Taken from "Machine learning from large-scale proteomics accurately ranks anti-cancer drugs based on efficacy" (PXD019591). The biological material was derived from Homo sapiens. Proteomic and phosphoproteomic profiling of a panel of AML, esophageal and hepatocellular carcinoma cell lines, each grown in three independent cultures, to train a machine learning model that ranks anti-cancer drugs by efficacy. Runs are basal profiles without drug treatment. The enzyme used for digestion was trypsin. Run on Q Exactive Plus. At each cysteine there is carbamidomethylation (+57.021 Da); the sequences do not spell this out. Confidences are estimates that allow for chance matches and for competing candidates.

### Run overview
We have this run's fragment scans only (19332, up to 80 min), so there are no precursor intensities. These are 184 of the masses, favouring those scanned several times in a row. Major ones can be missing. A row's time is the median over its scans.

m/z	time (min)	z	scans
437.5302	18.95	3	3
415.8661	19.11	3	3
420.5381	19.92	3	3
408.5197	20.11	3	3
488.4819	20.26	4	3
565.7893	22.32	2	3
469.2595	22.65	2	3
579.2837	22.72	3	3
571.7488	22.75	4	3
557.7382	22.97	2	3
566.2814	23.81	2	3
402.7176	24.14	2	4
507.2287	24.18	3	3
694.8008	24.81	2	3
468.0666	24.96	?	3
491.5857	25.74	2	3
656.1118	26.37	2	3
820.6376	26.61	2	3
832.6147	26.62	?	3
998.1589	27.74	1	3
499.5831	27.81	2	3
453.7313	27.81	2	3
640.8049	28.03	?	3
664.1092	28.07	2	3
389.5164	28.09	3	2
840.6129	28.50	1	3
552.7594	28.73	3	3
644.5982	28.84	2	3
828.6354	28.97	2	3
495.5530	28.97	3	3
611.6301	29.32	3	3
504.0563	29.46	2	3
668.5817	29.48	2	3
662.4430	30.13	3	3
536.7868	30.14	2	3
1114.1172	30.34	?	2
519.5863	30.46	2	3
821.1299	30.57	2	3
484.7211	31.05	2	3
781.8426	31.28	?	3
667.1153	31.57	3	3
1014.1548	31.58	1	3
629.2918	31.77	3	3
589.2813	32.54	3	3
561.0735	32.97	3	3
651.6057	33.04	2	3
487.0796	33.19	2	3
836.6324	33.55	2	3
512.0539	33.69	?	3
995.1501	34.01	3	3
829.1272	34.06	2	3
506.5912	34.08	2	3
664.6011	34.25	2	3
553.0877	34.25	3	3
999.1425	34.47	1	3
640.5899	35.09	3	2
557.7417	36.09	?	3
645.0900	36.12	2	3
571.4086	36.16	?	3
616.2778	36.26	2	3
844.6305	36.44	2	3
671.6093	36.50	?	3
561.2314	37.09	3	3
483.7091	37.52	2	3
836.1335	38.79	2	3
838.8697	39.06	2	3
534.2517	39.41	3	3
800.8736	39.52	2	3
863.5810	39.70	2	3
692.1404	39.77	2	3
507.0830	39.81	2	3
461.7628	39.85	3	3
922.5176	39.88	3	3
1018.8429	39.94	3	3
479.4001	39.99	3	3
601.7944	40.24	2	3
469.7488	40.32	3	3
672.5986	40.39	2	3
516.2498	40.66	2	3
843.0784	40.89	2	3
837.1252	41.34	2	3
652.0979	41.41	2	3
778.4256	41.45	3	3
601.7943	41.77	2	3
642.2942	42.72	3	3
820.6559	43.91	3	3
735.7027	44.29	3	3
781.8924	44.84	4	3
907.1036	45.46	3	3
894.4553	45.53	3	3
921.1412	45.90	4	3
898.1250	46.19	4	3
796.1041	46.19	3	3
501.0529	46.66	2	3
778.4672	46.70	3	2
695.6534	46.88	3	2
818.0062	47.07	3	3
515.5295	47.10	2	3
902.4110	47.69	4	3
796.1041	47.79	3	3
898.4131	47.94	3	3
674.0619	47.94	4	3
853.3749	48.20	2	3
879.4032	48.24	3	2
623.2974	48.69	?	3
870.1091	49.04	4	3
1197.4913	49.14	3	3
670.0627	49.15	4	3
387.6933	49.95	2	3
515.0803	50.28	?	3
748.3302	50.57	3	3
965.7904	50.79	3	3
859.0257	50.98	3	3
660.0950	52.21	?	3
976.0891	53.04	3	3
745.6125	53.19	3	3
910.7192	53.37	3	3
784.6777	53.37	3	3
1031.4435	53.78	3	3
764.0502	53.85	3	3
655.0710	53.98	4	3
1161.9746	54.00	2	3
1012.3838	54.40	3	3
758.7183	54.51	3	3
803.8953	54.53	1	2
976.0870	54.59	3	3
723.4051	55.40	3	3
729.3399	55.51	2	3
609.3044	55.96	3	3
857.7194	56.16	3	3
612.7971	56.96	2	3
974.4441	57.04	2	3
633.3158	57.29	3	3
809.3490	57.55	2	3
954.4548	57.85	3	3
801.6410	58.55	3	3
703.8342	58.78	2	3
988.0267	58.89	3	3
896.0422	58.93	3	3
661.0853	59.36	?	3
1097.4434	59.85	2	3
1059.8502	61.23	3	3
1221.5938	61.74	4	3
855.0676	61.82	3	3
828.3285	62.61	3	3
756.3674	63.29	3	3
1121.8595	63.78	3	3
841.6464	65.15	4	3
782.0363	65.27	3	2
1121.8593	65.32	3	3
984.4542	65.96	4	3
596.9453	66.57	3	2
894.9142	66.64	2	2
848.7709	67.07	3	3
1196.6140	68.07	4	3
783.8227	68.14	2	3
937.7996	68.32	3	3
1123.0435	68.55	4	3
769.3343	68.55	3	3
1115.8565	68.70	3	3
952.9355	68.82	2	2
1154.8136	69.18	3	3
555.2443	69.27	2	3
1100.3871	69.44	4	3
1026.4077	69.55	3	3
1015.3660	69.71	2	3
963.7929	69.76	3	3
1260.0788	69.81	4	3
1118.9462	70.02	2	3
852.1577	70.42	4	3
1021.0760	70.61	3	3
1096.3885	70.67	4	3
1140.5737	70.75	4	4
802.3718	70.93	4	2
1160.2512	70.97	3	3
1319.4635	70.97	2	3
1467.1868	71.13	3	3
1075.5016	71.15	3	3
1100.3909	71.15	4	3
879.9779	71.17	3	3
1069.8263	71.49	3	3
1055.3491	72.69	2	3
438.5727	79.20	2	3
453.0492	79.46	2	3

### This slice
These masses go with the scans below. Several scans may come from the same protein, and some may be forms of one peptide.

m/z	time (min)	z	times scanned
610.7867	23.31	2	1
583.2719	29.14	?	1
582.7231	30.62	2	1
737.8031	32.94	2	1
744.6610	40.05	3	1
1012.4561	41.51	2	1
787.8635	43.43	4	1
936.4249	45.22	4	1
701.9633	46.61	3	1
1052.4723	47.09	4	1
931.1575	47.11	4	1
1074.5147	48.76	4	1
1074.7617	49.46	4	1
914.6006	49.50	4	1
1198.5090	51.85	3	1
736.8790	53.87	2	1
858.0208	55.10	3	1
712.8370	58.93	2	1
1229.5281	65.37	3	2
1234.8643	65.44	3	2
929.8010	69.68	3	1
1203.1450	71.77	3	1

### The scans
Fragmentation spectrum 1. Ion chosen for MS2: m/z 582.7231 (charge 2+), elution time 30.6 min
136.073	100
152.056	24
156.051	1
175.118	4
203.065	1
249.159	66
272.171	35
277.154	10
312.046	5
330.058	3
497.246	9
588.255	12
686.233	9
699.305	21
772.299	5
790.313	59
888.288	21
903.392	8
Best match: YLSDSCS[Phospho]PR
Estimated probability: 0.85
Other candidates: YLSDS[Phospho]CSPR, probability 0.10
The peaks do not settle the modification site.
Source protein: Conserved oligomeric Golgi complex subunit 7 (COG7, P83436)
Explained peaks, assuming the first: Y immonium = 136.073, y(1) = 175.118, int. SD = 203.065, a(2) = 249.159, y(2) = 272.171, b(2) = 277.154, y(5)-H3PO4 = 588.255, y(5) = 686.233, y(7)-H3PO4 = 790.313, y(7) = 888.288, y(8)-H3PO4 = 903.392

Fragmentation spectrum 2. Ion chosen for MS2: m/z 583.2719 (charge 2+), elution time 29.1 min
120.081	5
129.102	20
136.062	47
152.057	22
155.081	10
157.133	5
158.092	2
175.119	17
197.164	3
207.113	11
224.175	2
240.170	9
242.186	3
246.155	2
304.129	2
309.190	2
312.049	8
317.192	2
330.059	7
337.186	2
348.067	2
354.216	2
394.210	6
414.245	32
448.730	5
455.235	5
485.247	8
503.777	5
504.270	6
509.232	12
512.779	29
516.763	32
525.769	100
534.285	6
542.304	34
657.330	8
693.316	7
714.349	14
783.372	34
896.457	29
Best match: KPQAGT[Phospho]GEAAR
Estimated probability: 0.90
Source protein: Protein FAM27A/B/C (FAM27B, Q5VT28)
Explained peaks: y(1)-NH3 = 158.092, y(1) = 175.119, y(2) = 246.155, y(3) = 317.192, b(3)-NH3 = 337.186, b(3) = 354.216, y(5)-H2O = 485.247, prec-H3PO4(2+) = 534.285, y(8)-H3PO4 = 714.349

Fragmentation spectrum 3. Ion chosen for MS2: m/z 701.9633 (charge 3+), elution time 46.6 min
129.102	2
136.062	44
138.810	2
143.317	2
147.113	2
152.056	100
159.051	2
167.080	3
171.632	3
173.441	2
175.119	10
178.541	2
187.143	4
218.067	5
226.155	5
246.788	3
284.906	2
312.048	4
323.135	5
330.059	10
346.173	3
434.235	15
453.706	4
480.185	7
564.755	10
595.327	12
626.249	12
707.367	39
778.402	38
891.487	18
Best match: ANNS[Phospho]QEPS[Phospho]PQLASSVASTR
Estimated probability: 0.90
Source protein: PDZ and LIM domain protein 5 (PDLIM5, Q96HC4)
Explained peaks: y(1) = 175.119, y(3)-NH3 = 346.173, y(4) = 434.235, b(6)-H3PO4 = 626.249, y(7) = 707.367, y(8) = 778.402, y(9) = 891.487

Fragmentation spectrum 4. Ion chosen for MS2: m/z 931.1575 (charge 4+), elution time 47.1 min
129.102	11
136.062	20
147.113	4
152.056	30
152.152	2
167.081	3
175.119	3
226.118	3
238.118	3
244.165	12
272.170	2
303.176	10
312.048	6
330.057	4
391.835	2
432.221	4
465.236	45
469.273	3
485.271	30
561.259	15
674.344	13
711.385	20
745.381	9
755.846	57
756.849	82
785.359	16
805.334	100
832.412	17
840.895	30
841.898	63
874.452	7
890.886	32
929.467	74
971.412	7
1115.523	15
Best match: KS[Phospho]ATVKPGAVGAGEFVS[Phospho]PCESGDNTGEPSALEEQR
Estimated probability: 0.35
Other candidates: KSAT[Phospho]VKPGAVGAGEFVS[Phospho]PCESGDNTGEPSALEEQR, probability 0.15; KSATVKPGAVGAGEFVS[Phospho]PCES[Phospho]GDNTGEPSALEEQR, probability 0.10; KSATVKPGAVGAGEFVS[Phospho]PCESGDNT[Phospho]GEPSALEEQR, probability 0.10; something else, probability 0.30
The peaks do not settle the modification site.
Source protein: TP53-binding protein 1 (TP53BP1, Q12888), if the peptide is right
Explained peaks, assuming the first: y(1) = 175.119, int. PGA = 226.118, y(2) = 303.176, y(3) = 432.221, y(8)(2+) = 465.236, b(5)-H3PO4 = 469.273, y(4) = 561.259, y(5) = 674.344, y(6) = 745.381, y(7) = 832.412, y(8) = 929.467, y(10) = 1115.523

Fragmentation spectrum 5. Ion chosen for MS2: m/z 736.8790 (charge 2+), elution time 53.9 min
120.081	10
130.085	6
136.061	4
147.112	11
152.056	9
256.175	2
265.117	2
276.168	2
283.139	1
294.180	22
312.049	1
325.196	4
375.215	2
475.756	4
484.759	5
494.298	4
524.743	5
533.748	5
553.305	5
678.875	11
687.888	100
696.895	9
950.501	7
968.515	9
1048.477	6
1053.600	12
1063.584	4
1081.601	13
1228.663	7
Best match: RVS[Phospho]VELTNSLFK
Estimated probability: 0.98
Source protein: Junction plakoglobin (JUP, P14923)
Explained peaks: F immonium = 120.081, y(1)-NH3 = 130.085, y(1) = 147.112, b(2) = 256.175, y(2)-H2O = 276.168, y(2) = 294.180, b(3)-H3PO4 = 325.196, b(9)-H3PO4(2+) = 484.759, y(4) = 494.298, b(9)-H2O(2+) = 524.743, b(9)(2+) = 533.748, b(5)-H3PO4 = 553.305, prec-H3PO4(2+) = 687.888, b(9)-H3PO4 = 968.515, b(9)-H2O = 1048.477, b(10)-H3PO4 = 1081.601, b(11)-H3PO4 = 1228.663

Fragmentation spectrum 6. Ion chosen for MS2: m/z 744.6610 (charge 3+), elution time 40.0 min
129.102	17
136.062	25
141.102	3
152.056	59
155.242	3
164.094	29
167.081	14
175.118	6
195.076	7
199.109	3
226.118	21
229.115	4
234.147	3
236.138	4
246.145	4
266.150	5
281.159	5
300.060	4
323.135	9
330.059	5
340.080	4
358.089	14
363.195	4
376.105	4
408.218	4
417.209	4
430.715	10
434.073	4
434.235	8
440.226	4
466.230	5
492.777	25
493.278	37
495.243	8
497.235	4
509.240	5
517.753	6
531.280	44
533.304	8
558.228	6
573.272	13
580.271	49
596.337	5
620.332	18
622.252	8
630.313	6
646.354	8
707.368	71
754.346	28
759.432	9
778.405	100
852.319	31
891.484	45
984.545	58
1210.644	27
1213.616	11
Relative to scan 3, the neutral mass is about 128.09 Da heavier. The peaks in common include scan 3's y(1), y(4), y(7), y(8) and y(9).
Best match: KANNS[Phospho]QEPS[Phospho]PQLASSVASTR
Estimated probability: 0.99
Source protein: PDZ and LIM domain protein 5 (PDLIM5, Q96HC4)
Explained peaks: y(1) = 175.118, y(3) = 363.195, y(4)-NH3 = 417.209, y(4) = 434.235, y(5) = 533.304, b(10)-H3PO4(2+) = 558.228, y(6) = 620.332, b(11)-H3PO4(2+) = 622.252, y(7) = 707.368, b(7)-H3PO4 = 754.346, y(8) = 778.405, b(7) = 852.319, y(9) = 891.484

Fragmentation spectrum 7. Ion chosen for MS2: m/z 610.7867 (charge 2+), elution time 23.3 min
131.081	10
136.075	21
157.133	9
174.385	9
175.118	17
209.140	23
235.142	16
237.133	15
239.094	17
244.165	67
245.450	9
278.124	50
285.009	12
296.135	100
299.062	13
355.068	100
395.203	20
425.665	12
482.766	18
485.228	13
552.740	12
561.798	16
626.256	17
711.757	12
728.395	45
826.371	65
Best match: SAHVTVSGGT[Phospho]PK
Estimated probability: 0.60
Other candidates: SAHVTVS[Phospho]GGTPK, probability 0.25; something else, probability 0.15
The peaks do not settle the modification site.
Source protein: Nucleolar and spindle-associated protein 1 (NUSAP1, Q9BXS6)
Explained peaks, assuming the first: a(2) = 131.081, int. HV-CO = 209.140, int. HV = 237.133, y(2) = 244.165, b(3)-H2O = 278.124, b(3) = 296.135, b(4) = 395.203, y(10)-H3PO4(2+) = 482.766, prec-H3PO4(2+) = 561.798, y(6) = 626.256, y(8)-H3PO4 = 728.395, y(8) = 826.371

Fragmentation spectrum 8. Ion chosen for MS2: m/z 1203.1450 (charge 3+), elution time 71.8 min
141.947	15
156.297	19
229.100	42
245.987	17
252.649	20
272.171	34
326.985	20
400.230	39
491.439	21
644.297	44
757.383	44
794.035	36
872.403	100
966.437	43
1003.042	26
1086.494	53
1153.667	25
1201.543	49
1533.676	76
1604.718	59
Best match: AAQQDS[Phospho]DS[Phospho]DGEALGGNPMVAGFQDDVDLEDQPR
Estimated probability: 0.90
Source protein: Rab-like protein 6 (RABL6, Q3YEC7)
Explained peaks: int. PM = 229.100, y(2) = 272.171, y(3) = 400.230, y(5) = 644.297, y(6) = 757.383, y(7) = 872.403, y(17)(2+) = 966.437, y(9) = 1086.494, y(10) = 1201.543, y(13) = 1533.676, y(14) = 1604.718

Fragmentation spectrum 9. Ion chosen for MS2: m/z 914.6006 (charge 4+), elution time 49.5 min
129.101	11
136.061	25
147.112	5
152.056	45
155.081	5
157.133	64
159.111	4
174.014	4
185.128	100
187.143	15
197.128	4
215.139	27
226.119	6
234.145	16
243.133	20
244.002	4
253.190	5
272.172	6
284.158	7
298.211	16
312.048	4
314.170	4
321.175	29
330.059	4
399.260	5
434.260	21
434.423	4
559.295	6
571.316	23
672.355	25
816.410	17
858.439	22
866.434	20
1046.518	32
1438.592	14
Best match: IALESEGRPEEQM[Oxidation]ES[Phospho]DNCS[Phospho]GGDDDWTHLSSK
Estimated probability: 0.30
Other candidates: IALES[Phospho]EGRPEEQM[Oxidation]ESDNCS[Phospho]GGDDDWTHLSSK, probability 0.30; IALES[Phospho]EGRPEEQM[Oxidation]ES[Phospho]DNCSGGDDDWTHLSSK, probability 0.25
The peaks do not settle the modification site.
Source protein: Sequestosome-1 (SQSTM1, Q13501)
Explained peaks, assuming the first: y(1)-H2O = 129.101, y(1) = 147.112, a(2) = 157.133, b(2) = 185.128, int. LE-CO = 215.139, y(2) = 234.145, int. LE = 243.133, b(3) = 298.211, int. ALE = 314.170, y(3) = 321.175, y(4) = 434.260, y(5) = 571.316, y(6) = 672.355, y(7) = 858.439

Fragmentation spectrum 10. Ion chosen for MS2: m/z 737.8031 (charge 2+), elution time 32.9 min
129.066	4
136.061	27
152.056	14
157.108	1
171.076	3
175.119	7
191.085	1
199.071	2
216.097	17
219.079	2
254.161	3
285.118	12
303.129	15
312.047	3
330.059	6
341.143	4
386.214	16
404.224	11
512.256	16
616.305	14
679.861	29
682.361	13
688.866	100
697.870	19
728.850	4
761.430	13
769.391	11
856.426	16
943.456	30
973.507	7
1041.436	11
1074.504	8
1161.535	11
Best match: TNSMSSSGLGS[Phospho]PNR
Estimated probability: 0.99
Source protein: CCR4-NOT transcription complex subunit 2 (CNOT2, Q9NZN8)
Explained peaks: y(1)-H2O = 157.108, y(1) = 175.119, int. SM-CO = 191.085, b(2)-NH3 = 199.071, b(2) = 216.097, int. SM = 219.079, b(3)-H2O = 285.118, b(3) = 303.129, y(3) = 386.214, y(5)-H3PO4 = 512.256, y(7)-H3PO4 = 682.361, y(8)-H3PO4 = 769.391, y(9)-H3PO4 = 856.426, y(10)-H3PO4 = 943.456, y(10) = 1041.436, y(11)-H3PO4 = 1074.504, y(12)-H3PO4 = 1161.535

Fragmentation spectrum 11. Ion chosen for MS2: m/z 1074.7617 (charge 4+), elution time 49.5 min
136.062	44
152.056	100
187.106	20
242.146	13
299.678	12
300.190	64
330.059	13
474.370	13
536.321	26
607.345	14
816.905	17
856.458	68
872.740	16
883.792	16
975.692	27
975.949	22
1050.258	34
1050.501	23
Best match: SVLVHAGSQGQSSALLHPS[Phospho]PTNQQASPVIHYS[Phospho]PTNQQLR as its M+1 isotope
Estimated probability: 0.15
Other candidates: SVLVHAGSQGQSSALLHPSPTNQQAS[Phospho]PVIHYS[Phospho]PTNQQLR as its M+1 isotope, probability 0.10; something else, probability 0.75
The peaks do not settle the modification site.
Source protein: Nuclear factor of activated T-cells, cytoplasmic 2 (NFATC2, Q13469), if the peptide is right
Explained peaks, assuming the first: b(2) = 187.106, b(3) = 300.190, b(5) = 536.321, b(6) = 607.345, y(13)(2+) = 816.905, y(7) = 856.458

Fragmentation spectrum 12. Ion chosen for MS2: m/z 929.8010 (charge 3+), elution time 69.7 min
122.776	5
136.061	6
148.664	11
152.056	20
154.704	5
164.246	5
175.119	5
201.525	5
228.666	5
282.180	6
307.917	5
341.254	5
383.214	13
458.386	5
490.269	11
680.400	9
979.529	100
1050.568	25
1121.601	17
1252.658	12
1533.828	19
Best match: SLS[Phospho]PSLLGYQQPALMAAPLSLADAHR
Estimated probability: 0.60
Other candidates: SLSPS[Phospho]LLGYQQPALMAAPLSLADAHR, probability 0.15; S[Phospho]LSPSLLGYQQPALMAAPLSLADAHR, probability 0.10; something else, probability 0.15
The peaks do not settle the modification site.
Source protein: Nuclear factor of activated T-cells, cytoplasmic 2 (NFATC2, Q13469)
Explained peaks, assuming the first: y(1) = 175.119, int. PAL = 282.180, y(3) = 383.214, y(9)(2+) = 490.269, b(7)-H3PO4 = 680.400, y(9) = 979.529, y(10) = 1050.568, y(11) = 1121.601, y(12) = 1252.658, y(15) = 1533.828

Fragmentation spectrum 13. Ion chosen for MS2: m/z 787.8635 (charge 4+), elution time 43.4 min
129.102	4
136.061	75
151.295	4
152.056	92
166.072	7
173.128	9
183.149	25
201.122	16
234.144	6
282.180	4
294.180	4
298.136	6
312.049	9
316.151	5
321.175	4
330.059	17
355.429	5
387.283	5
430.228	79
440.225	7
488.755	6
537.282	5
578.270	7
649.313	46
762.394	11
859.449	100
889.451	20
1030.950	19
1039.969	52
Best match: LSDVDANTAIKHEEQS[Phospho]NEDIPIAEQSSK
Estimated probability: 0.60
Other candidates: LSDVDANT[Phospho]AIKHEEQSNEDIPIAEQSSK, probability 0.30
The peaks do not settle the modification site.
Source protein: TP53-binding protein 1 (TP53BP1, Q12888)
Explained peaks, assuming the first: y(1)-H2O = 129.102, a(2) = 173.128, b(2) = 201.122, y(2) = 234.144, int. PIA = 282.180, b(3)-H2O = 298.136, b(3) = 316.151, y(3) = 321.175, y(8)(2+) = 430.228, y(5) = 578.270, y(6) = 649.313, y(7) = 762.394, y(8) = 859.449, b(19)-H3PO4(2+) = 1039.969

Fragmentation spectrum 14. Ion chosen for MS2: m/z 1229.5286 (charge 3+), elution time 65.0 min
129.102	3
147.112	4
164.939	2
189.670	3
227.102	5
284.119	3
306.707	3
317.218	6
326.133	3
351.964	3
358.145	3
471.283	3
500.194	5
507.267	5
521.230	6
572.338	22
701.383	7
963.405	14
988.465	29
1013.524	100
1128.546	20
Best match: no peptide assigned

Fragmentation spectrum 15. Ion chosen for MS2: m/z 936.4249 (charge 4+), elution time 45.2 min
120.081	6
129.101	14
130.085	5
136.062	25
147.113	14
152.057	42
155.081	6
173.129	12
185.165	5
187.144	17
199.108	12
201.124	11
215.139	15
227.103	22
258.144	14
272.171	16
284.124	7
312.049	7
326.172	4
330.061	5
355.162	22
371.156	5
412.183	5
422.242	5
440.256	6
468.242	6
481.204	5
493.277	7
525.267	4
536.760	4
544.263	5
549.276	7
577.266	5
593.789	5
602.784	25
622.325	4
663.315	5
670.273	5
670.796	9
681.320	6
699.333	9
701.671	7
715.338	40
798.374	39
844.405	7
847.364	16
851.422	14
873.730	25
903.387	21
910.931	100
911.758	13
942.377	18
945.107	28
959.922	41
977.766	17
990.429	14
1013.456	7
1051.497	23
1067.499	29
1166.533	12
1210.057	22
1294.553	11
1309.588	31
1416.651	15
Best match: LSSGPEQITLEASSTEGHPGAPS[Phospho]PQHTDQTEAFQK
Estimated probability: 0.90
Source protein: Pyridoxal-dependent decarboxylase domain-containing protein 1 (PDXDC1, Q6P996)
Explained peaks: F immonium = 120.081, y(1)-H2O = 129.101, y(1)-NH3 = 130.085, y(1) = 147.113, int. GP = 155.081, a(2) = 173.129, int. IT-CO = 187.144, int. PE-CO = 199.108, b(2) = 201.124, int. IT = 215.139, int. PE = 227.103, y(2)-NH3 = 258.144, int. GPE = 284.124, int. PEQ = 355.162, int. SGPE = 371.156, int. GPEQ = 412.183, y(3) = 422.242, int. PEQI = 468.242, y(4) = 493.277, y(10)(2+) = 602.784, y(5) = 622.325, b(7)-H2O = 681.320, b(7) = 699.333, y(12)(2+) = 715.338, y(14)-H3PO4(2+) = 798.374, y(14)(2+) = 847.364, y(7) = 851.422, y(17)-H3PO4(2+) = 910.931, y(17)(2+) = 959.922, y(27)(3+) = 977.766, y(9) = 1067.499, y(22)-H3PO4(2+) = 1166.533, y(23)-H3PO4(2+) = 1210.057, y(24)(2+) = 1294.553

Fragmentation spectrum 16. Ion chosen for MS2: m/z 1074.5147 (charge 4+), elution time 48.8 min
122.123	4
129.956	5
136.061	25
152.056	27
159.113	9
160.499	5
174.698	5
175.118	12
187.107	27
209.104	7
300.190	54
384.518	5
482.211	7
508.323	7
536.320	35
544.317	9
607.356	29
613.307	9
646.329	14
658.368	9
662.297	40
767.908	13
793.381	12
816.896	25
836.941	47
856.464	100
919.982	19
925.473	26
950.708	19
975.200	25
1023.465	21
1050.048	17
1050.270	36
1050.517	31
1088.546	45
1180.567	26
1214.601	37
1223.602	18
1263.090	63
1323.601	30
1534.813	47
Best match: SVLVHAGSQGQSSALLHPS[Phospho]PTNQQASPVIHYS[Phospho]PTNQQLR
Estimated probability: 0.65
Other candidates: SVLVHAGSQGQSSALLHPSPTNQQAS[Phospho]PVIHYS[Phospho]PTNQQLR, probability 0.10; something else, probability 0.25
The peaks do not settle the modification site.
Source protein: Nuclear factor of activated T-cells, cytoplasmic 2 (NFATC2, Q13469), if the peptide is right
Explained peaks, assuming the first: a(2) = 159.113, y(1) = 175.118, b(2) = 187.107, int. HA = 209.104, b(3) = 300.190, a(5) = 508.323, b(5) = 536.320, y(4) = 544.317, b(6) = 607.356, y(10)-H3PO4(2+) = 613.307, b(14)-H2O(2+) = 646.329, y(5) = 658.368, y(10)(2+) = 662.297, y(13)-H3PO4(2+) = 767.908, y(13)(2+) = 816.896, b(17)(2+) = 836.941, y(7) = 856.464, b(19)-H3PO4(2+) = 919.982, y(8)-H3PO4 = 925.473, y(8) = 1023.465, y(9)-H3PO4 = 1088.546, b(23)-NH3(2+) = 1180.567, y(22)-H3PO4(2+) = 1263.090, y(10) = 1323.601, y(13)-H3PO4 = 1534.813

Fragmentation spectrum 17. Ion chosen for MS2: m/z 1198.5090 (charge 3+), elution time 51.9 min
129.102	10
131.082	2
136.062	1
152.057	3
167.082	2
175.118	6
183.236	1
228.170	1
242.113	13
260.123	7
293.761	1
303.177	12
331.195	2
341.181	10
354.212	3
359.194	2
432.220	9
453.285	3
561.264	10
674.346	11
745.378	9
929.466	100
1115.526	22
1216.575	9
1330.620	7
Best match: SATVKPGAVGAGEFVS[Phospho]PCES[Phospho]GDNTGEPSALEEQR
Estimated probability: 0.75
Other candidates: S[Phospho]ATVKPGAVGAGEFVS[Phospho]PCESGDNTGEPSALEEQR, probability 0.05; something else, probability 0.20
The peaks do not settle the modification site.
Source protein: TP53-binding protein 1 (TP53BP1, Q12888), if the peptide is right
Explained peaks, assuming the first: a(2) = 131.082, y(1) = 175.118, int. VK = 228.170, b(3)-H2O = 242.113, b(3) = 260.123, y(2) = 303.177, a(4) = 331.195, b(4)-H2O = 341.181, int. KPGA = 354.212, b(4) = 359.194, y(3) = 432.220, y(4) = 561.264, y(5) = 674.346, y(6) = 745.378, y(8) = 929.466, y(10) = 1115.526, y(11) = 1216.575, y(12) = 1330.620

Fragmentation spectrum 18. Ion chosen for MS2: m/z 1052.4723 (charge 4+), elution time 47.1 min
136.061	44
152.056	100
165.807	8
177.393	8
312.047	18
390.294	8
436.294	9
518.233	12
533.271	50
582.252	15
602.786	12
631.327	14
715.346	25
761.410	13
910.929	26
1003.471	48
Best match: VERLSS[Phospho]GPEQITLEASSTEGHPGAPS[Phospho]PQHTDQTEAFQK
Estimated probability: 0.25
Other candidates: VERLS[Phospho]SGPEQITLEASSTEGHPGAPS[Phospho]PQHTDQTEAFQK, probability 0.20; something else, probability 0.55
The peaks do not settle the modification site.
Source protein: Pyridoxal-dependent decarboxylase domain-containing protein 1 (PDXDC1, Q6P996), if the peptide is right
Explained peaks, assuming the first: b(9)(2+) = 518.233, b(10)-H3PO4(2+) = 533.271, b(10)(2+) = 582.252, y(10)(2+) = 602.786, y(12)(2+) = 715.346, b(14)-H3PO4(2+) = 761.410, y(17)-H3PO4(2+) = 910.929

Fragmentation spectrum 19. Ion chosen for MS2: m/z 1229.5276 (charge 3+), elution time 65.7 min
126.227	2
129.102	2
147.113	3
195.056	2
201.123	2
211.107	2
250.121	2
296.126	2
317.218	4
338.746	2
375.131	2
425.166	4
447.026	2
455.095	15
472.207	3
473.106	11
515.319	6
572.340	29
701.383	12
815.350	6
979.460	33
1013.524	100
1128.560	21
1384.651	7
Best match: EVDPSTGELQSLQMPES[Phospho]EGPS[Phospho]SLDPSQEGPTGLK
Estimated probability: 0.25
Other candidates: EVDPSTGELQSLQMPES[Phospho]EGPSS[Phospho]LDPSQEGPTGLK, probability 0.25; EVDPSTGELQSLQMPESEGPS[Phospho]S[Phospho]LDPSQEGPTGLK, probability 0.20; EVDPSTGELQS[Phospho]LQMPESEGPS[Phospho]SLDPSQEGPTGLK, probability 0.05; something else, probability 0.25
The peaks do not settle the modification site.
Source protein: Sequestosome-1 (SQSTM1, Q13501), if the peptide is right
Explained peaks, assuming the first: y(1)-H2O = 129.102, y(1) = 147.113, a(2) = 201.123, b(2)-H2O = 211.107, y(3) = 317.218, int. PSTGE = 472.207, y(5) = 515.319, y(6) = 572.340, y(7) = 701.383, b(8) = 815.350, y(10) = 1013.524, y(11) = 1128.560, b(13) = 1384.651

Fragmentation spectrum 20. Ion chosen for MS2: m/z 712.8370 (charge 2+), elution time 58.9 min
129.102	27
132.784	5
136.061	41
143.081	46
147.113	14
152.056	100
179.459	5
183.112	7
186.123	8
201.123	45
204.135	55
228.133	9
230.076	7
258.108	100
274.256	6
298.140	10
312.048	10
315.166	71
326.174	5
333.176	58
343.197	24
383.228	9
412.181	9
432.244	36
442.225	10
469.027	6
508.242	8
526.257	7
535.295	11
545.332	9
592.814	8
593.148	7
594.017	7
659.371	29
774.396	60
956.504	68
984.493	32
Best match: AADIS[Phospho]LDNLVEGK
Estimated probability: 0.99
Source protein: TP53-binding protein 1 (TP53BP1, Q12888)
Explained peaks: y(1)-H2O = 129.102, b(2) = 143.081, y(1) = 147.113, y(2)-H2O = 186.123, y(2) = 204.135, int. NL = 228.133, int. DN = 230.076, b(3) = 258.108, y(3)-H2O = 315.166, y(3) = 333.176, y(4) = 432.244, y(10)-H3PO4(2+) = 535.295, y(5) = 545.332, y(11)-H3PO4(2+) = 592.814, y(6) = 659.371, y(7) = 774.396, y(9)-H3PO4 = 956.504

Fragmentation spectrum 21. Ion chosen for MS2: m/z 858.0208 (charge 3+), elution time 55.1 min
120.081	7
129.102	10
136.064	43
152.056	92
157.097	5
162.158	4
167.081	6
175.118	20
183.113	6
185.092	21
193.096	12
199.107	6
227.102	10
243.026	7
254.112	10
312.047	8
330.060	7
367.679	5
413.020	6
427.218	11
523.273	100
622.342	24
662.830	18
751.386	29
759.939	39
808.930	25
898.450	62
Best match: GYNS[Phospho]DDNLCEPSLEFEVPNHR
Estimated probability: 0.45
Other candidates: GY[Phospho]NSDDNLCEPSLEFEVPNHR, probability 0.35; GYNSDDNLCEPS[Phospho]LEFEVPNHR, probability 0.10
The peaks do not settle the modification site.
Source protein: Protein Daple (CCDC88C, Q9P219)
Explained peaks, assuming the first: F immonium = 120.081, int. PS-CO = 157.097, int. PS-H2O = 167.081, y(1) = 175.118, int. PS = 185.092, a(2) = 193.096, int. EP-CO = 199.107, int. EP = 227.102, y(6)-NH3(2+) = 367.679, int. EPSL = 427.218, y(4) = 523.273, y(5) = 622.342, y(11)(2+) = 662.830, y(6) = 751.386, y(7) = 898.450

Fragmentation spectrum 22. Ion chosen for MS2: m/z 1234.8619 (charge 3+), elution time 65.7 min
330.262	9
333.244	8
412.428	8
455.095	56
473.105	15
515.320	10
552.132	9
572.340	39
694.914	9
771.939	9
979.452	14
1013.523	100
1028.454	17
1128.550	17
Best match: unknown

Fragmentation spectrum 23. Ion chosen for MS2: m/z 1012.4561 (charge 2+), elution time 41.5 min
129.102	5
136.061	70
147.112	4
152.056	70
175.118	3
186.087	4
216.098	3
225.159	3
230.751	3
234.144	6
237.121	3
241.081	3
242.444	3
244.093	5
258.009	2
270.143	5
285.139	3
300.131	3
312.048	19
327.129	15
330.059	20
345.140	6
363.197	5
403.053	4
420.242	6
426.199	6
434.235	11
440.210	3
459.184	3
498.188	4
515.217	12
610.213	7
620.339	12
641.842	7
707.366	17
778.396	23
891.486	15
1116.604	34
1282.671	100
Relative to scan 3, this peptide measures about 79.97 Da lighter. Recurring here: scan 3's y(1), y(4), y(7), y(8) and y(9).
Best match: ANNSQEPS[Phospho]PQLASSVASTR
Estimated probability: 0.99
Source protein: PDZ and LIM domain protein 5 (PDLIM5, Q96HC4)
Explained peaks: y(1) = 175.118, b(2) = 186.087, int. SQ = 216.098, b(3) = 300.131, int. SQE-H2O = 327.129, int. SQE = 345.140, y(3) = 363.197, y(4) = 434.235, int. NSQE = 459.184, b(5)-NH3 = 498.188, b(5) = 515.217, y(6) = 620.339, y(13)-H3PO4(2+) = 641.842, y(7) = 707.366, y(8) = 778.396, y(9) = 891.486, y(11) = 1116.604, y(13)-H3PO4 = 1282.671

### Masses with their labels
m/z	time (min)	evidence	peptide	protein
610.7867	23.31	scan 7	SAHVTVSGGT[Phospho]PK (site uncertain)	NUSAP1
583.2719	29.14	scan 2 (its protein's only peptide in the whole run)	KPQAGT[Phospho]GEAAR	FAM27B (rests on one peptide)
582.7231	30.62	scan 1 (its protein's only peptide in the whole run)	YLSDSCS[Phospho]PR (site uncertain)	COG7 (rests on one peptide)
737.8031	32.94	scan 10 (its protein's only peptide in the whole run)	TNSMSSSGLGS[Phospho]PNR	CNOT2 (rests on one peptide)
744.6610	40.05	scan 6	KANNS[Phospho]QEPS[Phospho]PQLASSVASTR	PDLIM5
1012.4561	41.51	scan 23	ANNSQEPS[Phospho]PQLASSVASTR	PDLIM5
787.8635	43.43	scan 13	LSDVDANTAIKHEEQS[Phospho]NEDIPIAEQSSK (site uncertain)	TP53BP1
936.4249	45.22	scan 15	LSSGPEQITLEASSTEGHPGAPS[Phospho]PQHTDQTEAFQK	PDXDC1
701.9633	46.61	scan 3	ANNS[Phospho]QEPS[Phospho]PQLASSVASTR	PDLIM5
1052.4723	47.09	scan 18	VERLSS[Phospho]GPEQITLEASSTEGHPGAPS[Phospho]PQHTDQTEAFQK (only a guess)	PDXDC1, if the peptide is right
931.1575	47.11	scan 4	KS[Phospho]ATVKPGAVGAGEFVS[Phospho]PCESGDNTGEPSALEEQR (only a guess)	TP53BP1, if the peptide is right
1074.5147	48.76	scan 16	SVLVHAGSQGQSSALLHPS[Phospho]PTNQQASPVIHYS[Phospho]PTNQQLR (uncertain)	NFATC2, if the peptide is right
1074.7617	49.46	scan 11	SVLVHAGSQGQSSALLHPS[Phospho]PTNQQASPVIHYS[Phospho]PTNQQLR as its M+1 isotope (only a guess)	NFATC2, if the peptide is right
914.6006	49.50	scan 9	IALESEGRPEEQM[Oxidation]ES[Phospho]DNCS[Phospho]GGDDDWTHLSSK (site uncertain)	SQSTM1
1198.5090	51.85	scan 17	SATVKPGAVGAGEFVS[Phospho]PCES[Phospho]GDNTGEPSALEEQR (uncertain)	TP53BP1, if the peptide is right
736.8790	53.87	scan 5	RVS[Phospho]VELTNSLFK	JUP
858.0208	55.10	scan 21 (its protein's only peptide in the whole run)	GYNS[Phospho]DDNLCEPSLEFEVPNHR (site uncertain)	CCDC88C (rests on one peptide)
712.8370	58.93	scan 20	AADIS[Phospho]LDNLVEGK	TP53BP1
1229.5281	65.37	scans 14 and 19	EVDPSTGELQSLQMPES[Phospho]EGPS[Phospho]SLDPSQEGPTGLK (only a guess)	SQSTM1, if the peptide is right
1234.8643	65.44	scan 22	unknown	-
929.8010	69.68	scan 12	SLS[Phospho]PSLLGYQQPALMAAPLSLADAHR (site uncertain)	NFATC2
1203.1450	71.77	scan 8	AAQQDS[Phospho]DS[Phospho]DGEALGGNPMVAGFQDDVDLEDQPR	RABL6

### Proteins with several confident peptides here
- Scans 3, 6 and 23: 2 peptides of PDZ and LIM domain protein 5 (PDLIM5, Q96HC4). These scans cover residues 305-324 of its 596 residues.
- Scans 13 and 20: 2 peptides of TP53-binding protein 1 (TP53BP1, Q12888). These scans cover residues 207-234 and 1614-1626 of its 1972 residues. Scans 4 and 17 may belong here too.